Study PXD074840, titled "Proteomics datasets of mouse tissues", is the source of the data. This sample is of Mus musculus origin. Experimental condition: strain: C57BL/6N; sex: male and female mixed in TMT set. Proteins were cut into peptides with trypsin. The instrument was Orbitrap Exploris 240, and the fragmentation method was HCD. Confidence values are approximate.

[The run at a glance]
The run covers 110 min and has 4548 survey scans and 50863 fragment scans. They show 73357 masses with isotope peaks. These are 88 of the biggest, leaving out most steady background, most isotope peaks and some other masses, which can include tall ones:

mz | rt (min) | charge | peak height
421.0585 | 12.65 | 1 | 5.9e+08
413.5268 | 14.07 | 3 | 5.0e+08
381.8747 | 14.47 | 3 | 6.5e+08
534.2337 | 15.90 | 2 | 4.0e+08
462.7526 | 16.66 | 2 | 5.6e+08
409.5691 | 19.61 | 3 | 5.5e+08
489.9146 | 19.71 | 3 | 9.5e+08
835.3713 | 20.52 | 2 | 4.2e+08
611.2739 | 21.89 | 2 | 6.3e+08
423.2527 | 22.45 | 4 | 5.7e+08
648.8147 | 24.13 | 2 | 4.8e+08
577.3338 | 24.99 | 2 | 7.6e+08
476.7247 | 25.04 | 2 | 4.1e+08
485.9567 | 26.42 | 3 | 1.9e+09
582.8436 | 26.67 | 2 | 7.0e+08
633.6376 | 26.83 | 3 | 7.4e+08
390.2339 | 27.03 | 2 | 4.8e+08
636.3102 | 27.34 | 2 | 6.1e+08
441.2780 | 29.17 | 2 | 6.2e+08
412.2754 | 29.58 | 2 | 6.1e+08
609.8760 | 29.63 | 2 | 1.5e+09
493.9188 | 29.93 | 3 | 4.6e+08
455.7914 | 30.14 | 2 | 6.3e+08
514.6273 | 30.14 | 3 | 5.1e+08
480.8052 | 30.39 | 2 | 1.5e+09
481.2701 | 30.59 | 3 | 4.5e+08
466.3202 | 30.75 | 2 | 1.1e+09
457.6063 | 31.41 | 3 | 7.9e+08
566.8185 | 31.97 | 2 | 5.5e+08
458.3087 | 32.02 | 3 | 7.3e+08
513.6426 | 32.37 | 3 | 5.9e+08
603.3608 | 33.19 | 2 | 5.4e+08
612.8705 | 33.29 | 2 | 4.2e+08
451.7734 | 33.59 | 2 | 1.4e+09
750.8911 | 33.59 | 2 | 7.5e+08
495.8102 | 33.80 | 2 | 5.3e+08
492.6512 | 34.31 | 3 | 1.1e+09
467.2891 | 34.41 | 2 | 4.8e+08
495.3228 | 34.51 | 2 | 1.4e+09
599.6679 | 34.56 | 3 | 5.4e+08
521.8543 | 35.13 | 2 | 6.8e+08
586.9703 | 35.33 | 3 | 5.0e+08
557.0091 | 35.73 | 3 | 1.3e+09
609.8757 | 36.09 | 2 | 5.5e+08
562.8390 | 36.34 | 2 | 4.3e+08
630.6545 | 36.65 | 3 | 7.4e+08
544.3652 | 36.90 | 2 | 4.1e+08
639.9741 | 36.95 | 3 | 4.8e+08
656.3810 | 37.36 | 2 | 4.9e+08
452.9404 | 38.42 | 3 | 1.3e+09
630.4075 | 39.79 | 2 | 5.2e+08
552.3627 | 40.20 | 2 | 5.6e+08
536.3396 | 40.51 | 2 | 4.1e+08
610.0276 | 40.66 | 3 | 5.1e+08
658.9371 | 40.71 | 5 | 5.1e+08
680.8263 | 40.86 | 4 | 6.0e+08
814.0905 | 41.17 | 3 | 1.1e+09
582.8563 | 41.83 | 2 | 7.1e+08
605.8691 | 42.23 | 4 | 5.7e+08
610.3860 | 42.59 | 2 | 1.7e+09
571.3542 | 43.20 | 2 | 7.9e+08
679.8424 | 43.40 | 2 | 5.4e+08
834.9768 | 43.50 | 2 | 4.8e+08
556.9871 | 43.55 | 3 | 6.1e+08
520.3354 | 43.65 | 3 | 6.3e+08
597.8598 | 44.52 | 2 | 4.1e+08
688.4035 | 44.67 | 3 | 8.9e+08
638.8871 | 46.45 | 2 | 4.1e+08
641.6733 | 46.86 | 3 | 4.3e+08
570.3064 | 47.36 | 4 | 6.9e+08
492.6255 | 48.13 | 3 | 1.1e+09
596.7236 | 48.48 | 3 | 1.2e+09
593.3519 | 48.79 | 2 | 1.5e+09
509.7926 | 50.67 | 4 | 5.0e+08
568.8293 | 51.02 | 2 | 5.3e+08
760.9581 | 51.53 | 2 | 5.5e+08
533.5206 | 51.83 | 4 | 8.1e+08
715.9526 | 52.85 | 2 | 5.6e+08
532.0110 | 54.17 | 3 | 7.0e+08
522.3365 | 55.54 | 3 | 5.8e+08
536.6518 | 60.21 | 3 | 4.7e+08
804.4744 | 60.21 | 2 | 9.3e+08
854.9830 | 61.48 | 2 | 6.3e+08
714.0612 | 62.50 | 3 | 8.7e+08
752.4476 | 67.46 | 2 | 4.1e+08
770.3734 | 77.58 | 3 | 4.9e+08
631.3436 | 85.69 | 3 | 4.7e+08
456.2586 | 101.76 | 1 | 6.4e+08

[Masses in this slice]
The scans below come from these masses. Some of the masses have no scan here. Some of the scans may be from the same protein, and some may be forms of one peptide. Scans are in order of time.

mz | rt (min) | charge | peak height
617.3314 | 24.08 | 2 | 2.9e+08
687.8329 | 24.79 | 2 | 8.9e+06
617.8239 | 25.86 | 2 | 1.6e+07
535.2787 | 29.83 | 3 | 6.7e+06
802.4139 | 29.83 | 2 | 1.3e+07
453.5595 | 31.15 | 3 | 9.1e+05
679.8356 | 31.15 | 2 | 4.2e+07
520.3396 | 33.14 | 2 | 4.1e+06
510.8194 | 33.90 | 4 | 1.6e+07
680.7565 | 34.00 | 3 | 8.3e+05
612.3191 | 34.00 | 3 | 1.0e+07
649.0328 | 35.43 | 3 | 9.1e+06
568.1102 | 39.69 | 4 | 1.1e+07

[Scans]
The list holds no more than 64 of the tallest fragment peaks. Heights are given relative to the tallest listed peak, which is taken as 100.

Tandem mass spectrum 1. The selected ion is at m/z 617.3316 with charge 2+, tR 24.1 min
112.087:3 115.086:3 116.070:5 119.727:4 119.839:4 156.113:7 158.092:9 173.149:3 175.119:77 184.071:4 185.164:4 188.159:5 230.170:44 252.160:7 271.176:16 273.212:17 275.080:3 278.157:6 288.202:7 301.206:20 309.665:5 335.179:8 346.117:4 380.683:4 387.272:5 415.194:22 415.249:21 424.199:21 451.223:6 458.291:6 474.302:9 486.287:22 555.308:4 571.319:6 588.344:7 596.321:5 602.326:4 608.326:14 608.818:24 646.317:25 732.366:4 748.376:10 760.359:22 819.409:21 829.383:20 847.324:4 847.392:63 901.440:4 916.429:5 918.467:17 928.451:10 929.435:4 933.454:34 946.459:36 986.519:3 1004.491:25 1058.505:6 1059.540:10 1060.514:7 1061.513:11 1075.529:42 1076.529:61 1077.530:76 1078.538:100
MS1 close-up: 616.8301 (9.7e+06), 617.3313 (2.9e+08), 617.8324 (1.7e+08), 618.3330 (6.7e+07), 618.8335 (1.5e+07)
Proposed peptides:
#1 [TMT6plex]-ANAC[Carbamidomethyl]NSVIR | 99%
From: Sarcoplasmic/endoplasmic reticulum calcium ATPase 1 (Atp2a1, Q8R429)
Peak annotations: 112.087 Imm-R-NH3; 158.092 y(1)-NH3; 175.119 y(1); 230.170 whole tag; 271.176 y(2)-NH3; 273.212 a(1); 275.080 int C[Carbamidomethyl]N; 288.202 y(2); 301.206 b(1); 346.117 int NAC[Carbamidomethyl]; 387.272 y(3); 415.249 b(2); 458.291 a(3); 474.302 y(4); 486.287 b(3); 571.319 y(5)-NH3; 588.344 y(5); 608.326 p-H2O^2+; 608.818 p-NH3^2+; 646.317 b(4); 732.366 a(5); 748.376 y(6); 760.359 b(5); 819.409 y(7); 829.383 b(6)-H2O; 847.392 b(6); 916.429 y(8)-NH3; 918.467 a(7); 928.451 b(7)-H2O; 929.435 b(7)-NH3; 933.454 y(8); 946.459 b(7); 1059.540 b(8)

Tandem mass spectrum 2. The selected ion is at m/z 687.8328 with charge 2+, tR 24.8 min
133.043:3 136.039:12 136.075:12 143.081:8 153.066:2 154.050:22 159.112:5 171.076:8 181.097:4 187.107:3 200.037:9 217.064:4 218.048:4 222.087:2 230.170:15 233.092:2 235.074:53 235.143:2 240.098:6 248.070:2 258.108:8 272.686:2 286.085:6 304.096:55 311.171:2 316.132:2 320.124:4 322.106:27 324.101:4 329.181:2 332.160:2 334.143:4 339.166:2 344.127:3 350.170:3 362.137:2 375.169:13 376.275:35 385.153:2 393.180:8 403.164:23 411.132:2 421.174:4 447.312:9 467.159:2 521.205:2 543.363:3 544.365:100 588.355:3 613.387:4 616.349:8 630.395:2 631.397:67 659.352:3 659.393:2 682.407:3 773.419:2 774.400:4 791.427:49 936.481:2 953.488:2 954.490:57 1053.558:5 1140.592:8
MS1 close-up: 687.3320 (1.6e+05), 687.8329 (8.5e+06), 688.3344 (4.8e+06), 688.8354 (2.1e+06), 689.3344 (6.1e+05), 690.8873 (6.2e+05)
Proposed peptides:
#1 SM[Oxidation]SVYC[Carbamidomethyl]SPAK[TMT6plex] | 99%
From: Sarcoplasmic/endoplasmic reticulum calcium ATPase 1 (Atp2a1, Q8R429)
Peak annotations: 133.043 Imm-C(cam); 136.075 Imm-Y; 159.112 int SV-CO; 171.076 b(2)-CH4SO; 187.107 int SV; 217.064 b(2)-H2O; 230.170 whole tag; 235.074 b(2); 248.070 int C[Carbamidomethyl]S; 258.108 b(3)-CH4SO; 304.096 b(3)-H2O; 316.132 int M[Oxidation]SV-H2O; 322.106 b(3); 324.101 int YC[Carbamidomethyl]; 332.160 int SVY-H2O; 334.143 int M[Oxidation]SV; 350.170 int SVY; 376.275 y(1); 393.180 a(4); 403.164 b(4)-H2O; 411.132 int YC[Carbamidomethyl]S; 421.174 b(4); 447.312 y(2); 544.365 y(3); 613.387 y(4)-H2O; 631.397 y(4); 773.419 y(5)-H2O; 774.400 y(5)-NH3; 791.427 y(5); 936.481 y(6)-H2O; 954.490 y(6); 1053.558 y(7); 1140.592 y(8)

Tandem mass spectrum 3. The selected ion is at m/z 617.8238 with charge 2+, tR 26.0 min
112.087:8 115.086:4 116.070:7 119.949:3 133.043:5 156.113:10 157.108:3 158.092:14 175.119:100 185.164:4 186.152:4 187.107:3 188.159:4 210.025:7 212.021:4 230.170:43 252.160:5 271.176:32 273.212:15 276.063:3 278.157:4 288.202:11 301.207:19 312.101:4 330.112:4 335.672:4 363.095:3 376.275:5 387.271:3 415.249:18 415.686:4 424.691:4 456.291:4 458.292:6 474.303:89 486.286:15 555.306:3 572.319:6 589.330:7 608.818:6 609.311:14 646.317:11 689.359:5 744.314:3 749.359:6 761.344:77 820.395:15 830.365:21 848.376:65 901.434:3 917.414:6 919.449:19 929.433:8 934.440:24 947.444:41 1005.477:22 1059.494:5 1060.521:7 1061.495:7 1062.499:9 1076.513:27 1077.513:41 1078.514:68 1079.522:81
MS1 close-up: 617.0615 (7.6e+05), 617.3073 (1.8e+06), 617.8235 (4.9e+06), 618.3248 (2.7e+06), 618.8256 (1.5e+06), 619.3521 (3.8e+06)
Against scan 1, this peptide measures about 0.98 Da heavier. Shared peaks include scan 1's b(1), b(2), b(3), b(4), y(1), y(2), y(3) and y(4). Shifted by that mass: that scan's b(5) to 761.344, b(6) to 848.376, b(7) to 947.444, b(8) to 1060.521, y(5) to 589.330.
Proposed peptides:
#1 [TMT6plex]-ANAC[Carbamidomethyl]N[Deamidated]SVIR | 99%
From: Sarcoplasmic/endoplasmic reticulum calcium ATPase 1 (Atp2a1, Q8R429)
Peak annotations: 112.087 Imm-R-NH3; 133.043 Imm-C(cam); 157.108 y(1)-H2O; 158.092 y(1)-NH3; 175.119 y(1); 187.107 int SV; 230.170 whole tag; 271.176 y(2)-NH3; 273.212 a(1); 276.063 int C[Carbamidomethyl]N[Deamidated]; 288.202 y(2); 301.207 b(1); 363.095 int C[Carbamidomethyl]N[Deamidated]S; 387.271 y(3); 415.249 b(2); 456.291 y(4)-H2O; 458.292 a(3); 474.303 y(4); 486.286 b(3); 589.330 y(5); 608.818 p-H2O^2+; 609.311 p-NH3^2+; 646.317 b(4); 744.314 b(5)-NH3; 749.359 y(6); 761.344 b(5); 820.395 y(7); 830.365 b(6)-H2O; 848.376 b(6); 917.414 y(8)-NH3; 919.449 a(7); 929.433 b(7)-H2O; 934.440 y(8); 947.444 b(7); 1060.521 b(8)

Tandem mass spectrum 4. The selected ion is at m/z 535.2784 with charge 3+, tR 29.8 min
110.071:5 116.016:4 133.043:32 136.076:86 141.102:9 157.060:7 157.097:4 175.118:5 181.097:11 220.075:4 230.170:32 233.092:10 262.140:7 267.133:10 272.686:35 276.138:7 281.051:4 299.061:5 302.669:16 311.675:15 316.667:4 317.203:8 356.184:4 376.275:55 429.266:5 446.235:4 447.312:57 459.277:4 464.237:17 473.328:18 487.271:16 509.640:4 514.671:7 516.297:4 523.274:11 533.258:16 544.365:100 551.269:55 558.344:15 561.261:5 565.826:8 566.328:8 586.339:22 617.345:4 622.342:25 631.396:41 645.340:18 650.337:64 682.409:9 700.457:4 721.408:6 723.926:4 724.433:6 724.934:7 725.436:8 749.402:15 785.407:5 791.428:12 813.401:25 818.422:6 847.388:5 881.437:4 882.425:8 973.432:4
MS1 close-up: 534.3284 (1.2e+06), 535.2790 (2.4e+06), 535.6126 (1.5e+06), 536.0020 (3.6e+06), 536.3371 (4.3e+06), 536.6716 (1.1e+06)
Against scan 2, the neutral mass is about 229.16 Da heavier. Shared peaks include scan 2's y(1), y(2), y(3), y(4) and y(5). Shifted by that mass: that scan's b(2) to 464.237, b(3) to 551.269, b(4) to 650.337.
Proposed peptides:
#1 [TMT6plex]-SM[Oxidation]SVYC[Carbamidomethyl]SPAK[TMT6plex] | 99%
From: Sarcoplasmic/endoplasmic reticulum calcium ATPase 1 (Atp2a1, Q8R429)
Peak annotations: 133.043 Imm-C(cam); 136.076 Imm-Y; 230.170 whole tag; 272.686 y(3)^2+; 317.203 b(1); 376.275 y(1); 447.312 y(2); 464.237 b(2); 487.271 b(3)-CH4SO; 523.274 a(3); 533.258 b(3)-H2O; 544.365 y(3); 551.269 b(3); 586.339 b(4)-CH4SO; 622.342 a(4); 631.396 y(4); 650.337 b(4); 749.402 b(5)-CH4SO; 785.407 a(5); 791.428 y(5); 813.401 b(5); 973.432 b(6)

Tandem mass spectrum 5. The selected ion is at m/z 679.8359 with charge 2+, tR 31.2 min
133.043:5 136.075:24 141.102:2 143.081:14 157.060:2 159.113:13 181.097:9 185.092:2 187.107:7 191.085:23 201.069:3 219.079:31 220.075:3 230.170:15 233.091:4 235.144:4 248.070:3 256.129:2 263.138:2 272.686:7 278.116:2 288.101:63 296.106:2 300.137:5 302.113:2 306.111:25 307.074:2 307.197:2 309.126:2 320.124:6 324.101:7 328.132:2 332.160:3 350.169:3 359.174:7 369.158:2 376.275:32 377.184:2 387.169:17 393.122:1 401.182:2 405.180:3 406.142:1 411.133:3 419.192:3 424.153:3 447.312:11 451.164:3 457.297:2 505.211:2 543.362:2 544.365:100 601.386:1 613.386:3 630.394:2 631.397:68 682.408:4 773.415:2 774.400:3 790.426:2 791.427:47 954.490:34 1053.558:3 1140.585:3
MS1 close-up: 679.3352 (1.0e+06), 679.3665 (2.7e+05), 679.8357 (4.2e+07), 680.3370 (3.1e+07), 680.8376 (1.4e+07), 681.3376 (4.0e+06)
Against scan 2, the neutral mass is about 15.99 Da lighter. Shared peaks include that scan's y(1), y(2), y(3), y(4), y(5), y(6), y(7) and y(8). Shifted by that mass: that scan's b(2) to 219.079, b(3) to 306.111, b(4) to 405.180.
Proposed peptides:
#1 SMSVYC[Carbamidomethyl]SPAK[TMT6plex] | 99%
From: Sarcoplasmic/endoplasmic reticulum calcium ATPase 1 (Atp2a1, Q8R429)
Peak annotations: 133.043 Imm-C(cam); 136.075 Imm-Y; 159.113 int SV-CO; 185.092 int SP; 187.107 int SV; 191.085 a(2); 201.069 b(2)-H2O; 219.079 b(2); 220.075 int C[Carbamidomethyl]S-CO; 230.170 whole tag; 235.144 int VY-CO; 248.070 int C[Carbamidomethyl]S; 256.129 int SPA; 263.138 int VY; 278.116 a(3); 288.101 b(3)-H2O; 296.106 int YC[Carbamidomethyl]-CO; 306.111 b(3); 324.101 int YC[Carbamidomethyl]; 332.160 int SVY-H2O; 350.169 int SVY; 376.275 y(1); 377.184 a(4); 387.169 b(4)-H2O; 393.122 int YC[Carbamidomethyl]S-H2O; 405.180 b(4); 411.133 int YC[Carbamidomethyl]S; 447.312 y(2); 544.365 y(3); 613.386 y(4)-H2O; 631.397 y(4); 773.415 y(5)-H2O; 774.400 y(5)-NH3; 791.427 y(5); 954.490 y(6); 1053.558 y(7); 1140.585 y(8)

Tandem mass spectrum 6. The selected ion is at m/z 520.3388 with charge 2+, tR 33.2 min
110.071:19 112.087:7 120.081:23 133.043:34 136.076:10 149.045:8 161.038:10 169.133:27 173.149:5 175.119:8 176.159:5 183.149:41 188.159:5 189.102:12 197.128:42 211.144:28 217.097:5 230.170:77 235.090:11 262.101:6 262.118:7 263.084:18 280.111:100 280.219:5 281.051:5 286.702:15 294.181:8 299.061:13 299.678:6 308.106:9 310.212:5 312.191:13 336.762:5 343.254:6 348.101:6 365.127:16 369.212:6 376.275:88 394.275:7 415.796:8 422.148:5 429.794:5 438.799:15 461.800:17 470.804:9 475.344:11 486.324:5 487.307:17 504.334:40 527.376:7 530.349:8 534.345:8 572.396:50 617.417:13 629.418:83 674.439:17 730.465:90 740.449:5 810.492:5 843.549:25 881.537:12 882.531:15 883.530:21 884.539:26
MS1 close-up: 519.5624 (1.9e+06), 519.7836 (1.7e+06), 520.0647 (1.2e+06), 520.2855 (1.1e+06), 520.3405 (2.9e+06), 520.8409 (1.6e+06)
Proposed peptides:
#1 VPLTGPVK[TMT6plex] | 99%
From: Sarcoplasmic/endoplasmic reticulum calcium ATPase 1 (Atp2a1, Q8R429)
Peak annotations: 169.133 a(2); 197.128 b(2); 230.170 whole tag; 294.181 int PLT-H2O; 310.212 b(3); 312.191 int PLT; 369.212 int PLTG; 376.275 y(1); 461.800 y(7)-H2O^2+; 470.804 y(7)^2+; 475.344 y(2); 572.396 y(3); 629.418 y(4); 730.465 y(5); 843.549 y(6)

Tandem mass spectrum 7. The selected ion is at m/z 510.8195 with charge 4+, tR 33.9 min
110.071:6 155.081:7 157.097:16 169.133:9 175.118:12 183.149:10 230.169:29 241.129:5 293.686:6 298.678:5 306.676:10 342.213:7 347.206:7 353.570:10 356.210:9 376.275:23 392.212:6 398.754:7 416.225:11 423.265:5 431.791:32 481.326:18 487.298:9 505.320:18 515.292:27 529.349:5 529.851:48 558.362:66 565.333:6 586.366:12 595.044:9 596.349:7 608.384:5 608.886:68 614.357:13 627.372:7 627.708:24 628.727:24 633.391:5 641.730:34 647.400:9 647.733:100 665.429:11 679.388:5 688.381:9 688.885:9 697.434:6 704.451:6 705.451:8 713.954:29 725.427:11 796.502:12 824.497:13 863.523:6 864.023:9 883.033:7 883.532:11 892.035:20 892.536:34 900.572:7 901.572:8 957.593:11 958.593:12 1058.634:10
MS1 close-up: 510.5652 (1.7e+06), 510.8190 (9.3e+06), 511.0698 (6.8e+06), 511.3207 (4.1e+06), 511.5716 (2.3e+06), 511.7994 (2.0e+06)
Proposed peptides:
#1 VGTTRVPLTGPVK[TMT6plex]EK[TMT6plex] | 99%
From: Sarcoplasmic/endoplasmic reticulum calcium ATPase 1 (Atp2a1, Q8R429)
Peak annotations: 155.081 int GP; 157.097 b(2); 230.169 whole tag; 298.678 b(6)-H2O^2+; 347.206 b(7)-H2O^2+; 353.570 y(5)^3+; 356.210 b(7)^2+; 376.275 y(1); 416.225 int GTTR; 431.791 y(3)^2+; 481.326 y(4)^2+; 487.298 a(5); 505.320 y(2); 515.292 b(5); 529.851 y(5)^2+; 558.362 y(6)^2+; 565.333 int PLTGPV; 586.366 a(6); 595.044 y(12)^3+; 596.349 b(6)-H2O; 608.886 y(7)^2+; 614.357 b(6); 628.727 y(13)^3+; 647.733 y(14)^3+; 665.429 y(8)^2+; 713.954 y(9)^2+; 796.502 a(8); 824.497 b(8)

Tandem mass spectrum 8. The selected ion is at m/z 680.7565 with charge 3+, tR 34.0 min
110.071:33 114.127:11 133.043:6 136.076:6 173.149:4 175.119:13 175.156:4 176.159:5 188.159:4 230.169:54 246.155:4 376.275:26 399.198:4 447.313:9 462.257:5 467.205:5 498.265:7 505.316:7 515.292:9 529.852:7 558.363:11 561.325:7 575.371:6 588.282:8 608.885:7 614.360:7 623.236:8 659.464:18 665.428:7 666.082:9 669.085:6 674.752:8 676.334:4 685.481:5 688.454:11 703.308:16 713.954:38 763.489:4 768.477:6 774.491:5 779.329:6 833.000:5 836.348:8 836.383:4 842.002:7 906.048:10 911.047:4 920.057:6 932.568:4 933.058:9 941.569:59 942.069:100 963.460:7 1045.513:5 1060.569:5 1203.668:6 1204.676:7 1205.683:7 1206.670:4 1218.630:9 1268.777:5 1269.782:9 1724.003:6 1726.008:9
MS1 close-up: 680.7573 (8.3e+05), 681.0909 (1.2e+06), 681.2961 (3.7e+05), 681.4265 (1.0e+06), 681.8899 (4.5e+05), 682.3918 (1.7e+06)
Same neutral mass as scan 7, in a different charge state and at about the same time. Recurring here: that scan's b(6), y(1), y(2), y(5)^2+, y(6)^2+, y(7)^2+, y(8)^2+ and y(9)^2+.
Proposed peptides:
#1 VGTTRVPLTGPVK[TMT6plex]EK[TMT6plex] | 99%
From: Sarcoplasmic/endoplasmic reticulum calcium ATPase 1 (Atp2a1, Q8R429)
Peak annotations: 230.169 whole tag; 376.275 y(1); 498.265 b(5)-NH3; 505.316 y(2); 515.292 b(5); 529.852 y(5)^2+; 558.363 y(6)^2+; 608.885 y(7)^2+; 614.360 b(6); 665.428 y(8)^2+; 674.752 p-H2O^3+; 713.954 y(9)^2+; 763.489 y(10)^2+; 768.477 b(13)^2+; 833.000 b(14)^2+

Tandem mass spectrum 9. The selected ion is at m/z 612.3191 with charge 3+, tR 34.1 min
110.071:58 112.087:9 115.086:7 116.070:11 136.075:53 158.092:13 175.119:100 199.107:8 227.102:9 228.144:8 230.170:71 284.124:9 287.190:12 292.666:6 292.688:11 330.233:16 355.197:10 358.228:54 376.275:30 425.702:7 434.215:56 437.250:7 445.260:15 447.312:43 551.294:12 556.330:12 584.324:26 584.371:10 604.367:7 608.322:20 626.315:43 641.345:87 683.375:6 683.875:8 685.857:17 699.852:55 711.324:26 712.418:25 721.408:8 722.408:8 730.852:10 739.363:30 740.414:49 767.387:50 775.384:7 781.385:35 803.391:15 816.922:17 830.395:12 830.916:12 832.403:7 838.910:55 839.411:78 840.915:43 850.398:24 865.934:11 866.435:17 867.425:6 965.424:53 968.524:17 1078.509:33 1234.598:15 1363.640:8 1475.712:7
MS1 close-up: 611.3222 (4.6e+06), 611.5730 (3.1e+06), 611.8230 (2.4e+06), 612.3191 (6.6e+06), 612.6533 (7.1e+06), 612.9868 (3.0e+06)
Proposed peptides:
#1 [TMT6plex]-GAPEGVIDRC[Carbamidomethyl]NYVR | 99%
From: Sarcoplasmic/endoplasmic reticulum calcium ATPase 1 (Atp2a1, Q8R429)
Peak annotations: 112.087 Imm-R-NH3; 136.075 Imm-Y; 158.092 y(1)-NH3; 175.119 y(1); 199.107 int PE-CO; 227.102 int PE; 230.170 whole tag; 284.124 int PEG; 287.190 b(1); 330.233 a(2); 358.228 b(2); 425.702 y(6)-NH3^2+; 434.215 y(6)^2+; 437.250 y(3); 551.294 y(4); 556.330 a(4); 584.324 b(4); 626.315 y(10)^2+; 641.345 b(5); 699.852 b(11)^2+; 711.324 y(5); 712.418 a(6); 722.408 b(6)-H2O; 730.852 y(12)-NH3^2+; 739.363 y(12)^2+; 740.414 b(6); 781.385 b(12)^2+; 830.916 b(13)^2+; 850.398 y(6)-NH3; 867.425 y(6); 965.424 y(7)-NH3; 968.524 b(8); 1078.509 y(8)-NH3; 1234.598 y(10)-NH3; 1363.640 y(11)-NH3

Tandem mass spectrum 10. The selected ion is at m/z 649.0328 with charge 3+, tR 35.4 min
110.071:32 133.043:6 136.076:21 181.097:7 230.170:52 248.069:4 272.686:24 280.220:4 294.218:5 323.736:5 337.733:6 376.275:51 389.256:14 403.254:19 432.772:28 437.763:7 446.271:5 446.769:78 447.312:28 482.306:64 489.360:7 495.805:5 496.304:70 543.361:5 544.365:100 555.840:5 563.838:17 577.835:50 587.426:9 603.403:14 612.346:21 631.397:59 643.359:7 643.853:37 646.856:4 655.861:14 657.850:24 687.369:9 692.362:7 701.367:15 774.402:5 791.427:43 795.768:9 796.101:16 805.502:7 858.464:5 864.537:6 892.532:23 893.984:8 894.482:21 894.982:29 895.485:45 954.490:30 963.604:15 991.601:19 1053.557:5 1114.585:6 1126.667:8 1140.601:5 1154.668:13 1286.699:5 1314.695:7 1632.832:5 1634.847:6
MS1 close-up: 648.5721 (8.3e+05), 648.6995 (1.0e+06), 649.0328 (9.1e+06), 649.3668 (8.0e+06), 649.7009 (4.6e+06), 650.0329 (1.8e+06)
Compared with scan 5, this peptide measures about 586.42 Da heavier. The peaks in common include scan 5's y(1), y(2), y(3), y(4), y(5), y(6) and y(7). Moved by the same mass: that scan's b(2) to 805.502 (b(3) here), b(3) to 892.532 (b(4) here), b(4) to 991.601 (b(5) here).
Proposed peptides:
#1 [TMT6plex]-K[TMT6plex]SMSVYC[Carbamidomethyl]SPAK[TMT6plex] | 99%
From: Sarcoplasmic/endoplasmic reticulum calcium ATPase 1 (Atp2a1, Q8R429)
Peak annotations: 133.043 Imm-C(cam); 136.076 Imm-Y; 230.170 whole tag; 248.069 int C[Carbamidomethyl]S; 272.686 y(3)^2+; 294.218 b(1)^2+; 337.733 b(2)^2+; 376.275 y(1); 403.254 b(3)^2+; 437.763 b(4)-H2O^2+; 446.769 b(4)^2+; 447.312 y(2); 496.304 b(5)^2+; 544.365 y(3); 577.835 b(6)^2+; 587.426 b(1); 631.397 y(4); 643.359 p-NH3^3+; 657.850 b(7)^2+; 692.362 b(8)-H2O^2+; 701.367 b(8)^2+; 774.402 y(5)-NH3; 791.427 y(5); 805.502 b(3); 864.537 a(4); 892.532 b(4); 954.490 y(6); 963.604 a(5); 991.601 b(5); 1053.557 y(7); 1126.667 a(6); 1154.668 b(6); 1286.699 a(7); 1314.695 b(7)

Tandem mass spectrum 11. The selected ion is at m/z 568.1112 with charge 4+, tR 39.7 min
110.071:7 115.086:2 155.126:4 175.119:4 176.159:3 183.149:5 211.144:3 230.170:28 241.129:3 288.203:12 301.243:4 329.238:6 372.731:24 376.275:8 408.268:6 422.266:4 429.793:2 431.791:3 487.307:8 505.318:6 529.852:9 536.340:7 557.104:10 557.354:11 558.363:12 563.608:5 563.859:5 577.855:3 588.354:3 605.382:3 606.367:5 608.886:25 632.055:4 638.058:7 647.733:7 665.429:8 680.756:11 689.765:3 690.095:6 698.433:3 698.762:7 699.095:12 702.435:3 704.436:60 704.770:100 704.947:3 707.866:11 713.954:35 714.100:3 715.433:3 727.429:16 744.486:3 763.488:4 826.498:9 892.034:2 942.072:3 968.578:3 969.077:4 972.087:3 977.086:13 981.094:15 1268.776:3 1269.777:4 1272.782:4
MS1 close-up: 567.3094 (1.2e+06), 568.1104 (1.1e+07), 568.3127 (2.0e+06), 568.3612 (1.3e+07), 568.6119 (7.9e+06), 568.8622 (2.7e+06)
Against scan 7, this peptide measures about 229.17 Da heavier. The peaks in common include scan 7's y(2), y(3)^2+, y(5)^2+, y(6)^2+, y(7)^2+, y(8)^2+, y(9)^2+ and y(14)^3+.
Proposed peptides:
#1 [TMT6plex]-VGTTRVPLTGPVK[TMT6plex]EK[TMT6plex] | 99%
From: Sarcoplasmic/endoplasmic reticulum calcium ATPase 1 (Atp2a1, Q8R429)
Peak annotations: 183.149 int PL-CO; 211.144 int PL; 230.170 whole tag; 301.243 a(1); 329.238 b(1); 372.731 b(5)^2+; 376.275 y(1); 422.266 b(6)^2+; 431.791 y(3)^2+; 487.307 b(3); 505.318 y(2); 529.852 y(5)^2+; 558.363 y(6)^2+; 563.608 p-H2O^4+; 563.859 p-NH3^4+; 577.855 b(9)^2+; 588.354 b(4); 606.367 b(10)^2+; 608.886 y(7)^2+; 632.055 b(14)^3+; 647.733 y(14)^3+; 665.429 y(8)^2+; 704.947 y(9)-H2O^2+; 713.954 y(9)^2+; 727.429 b(5)-NH3; 763.488 y(10)^2+; 826.498 b(6)-NH3

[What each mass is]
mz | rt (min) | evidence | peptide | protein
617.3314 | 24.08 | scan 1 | [TMT6plex]-ANAC[Carbamidomethyl]NSVIR | Atp2a1
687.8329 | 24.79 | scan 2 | SM[Oxidation]SVYC[Carbamidomethyl]SPAK[TMT6plex] | Atp2a1
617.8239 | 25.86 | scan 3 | [TMT6plex]-ANAC[Carbamidomethyl]N[Deamidated]SVIR | Atp2a1
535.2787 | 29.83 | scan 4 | [TMT6plex]-SM[Oxidation]SVYC[Carbamidomethyl]SPAK[TMT6plex] | Atp2a1
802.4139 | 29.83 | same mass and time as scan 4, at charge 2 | [TMT6plex]-SM[Oxidation]SVYC[Carbamidomethyl]SPAK[TMT6plex] | Atp2a1
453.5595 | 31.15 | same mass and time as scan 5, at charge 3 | SMSVYC[Carbamidomethyl]SPAK[TMT6plex] | Atp2a1
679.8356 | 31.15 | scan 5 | SMSVYC[Carbamidomethyl]SPAK[TMT6plex] | Atp2a1
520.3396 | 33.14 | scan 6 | VPLTGPVK[TMT6plex] | Atp2a1
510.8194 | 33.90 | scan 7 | VGTTRVPLTGPVK[TMT6plex]EK[TMT6plex] | Atp2a1
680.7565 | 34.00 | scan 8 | VGTTRVPLTGPVK[TMT6plex]EK[TMT6plex] | Atp2a1
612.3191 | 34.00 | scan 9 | [TMT6plex]-GAPEGVIDRC[Carbamidomethyl]NYVR | Atp2a1
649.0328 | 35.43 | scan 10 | [TMT6plex]-K[TMT6plex]SMSVYC[Carbamidomethyl]SPAK[TMT6plex] | Atp2a1
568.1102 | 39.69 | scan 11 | [TMT6plex]-VGTTRVPLTGPVK[TMT6plex]EK[TMT6plex] | Atp2a1

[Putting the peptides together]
- Scans 1, 2, 3, 4, 5, 6, 7, 8, 9, 10 and 11: 6 peptides of Sarcoplasmic/endoplasmic reticulum calcium ATPase 1 (Atp2a1, Q8R429). These scans cover residues 468-476, 492-502 and 516-544 of its 994 residues.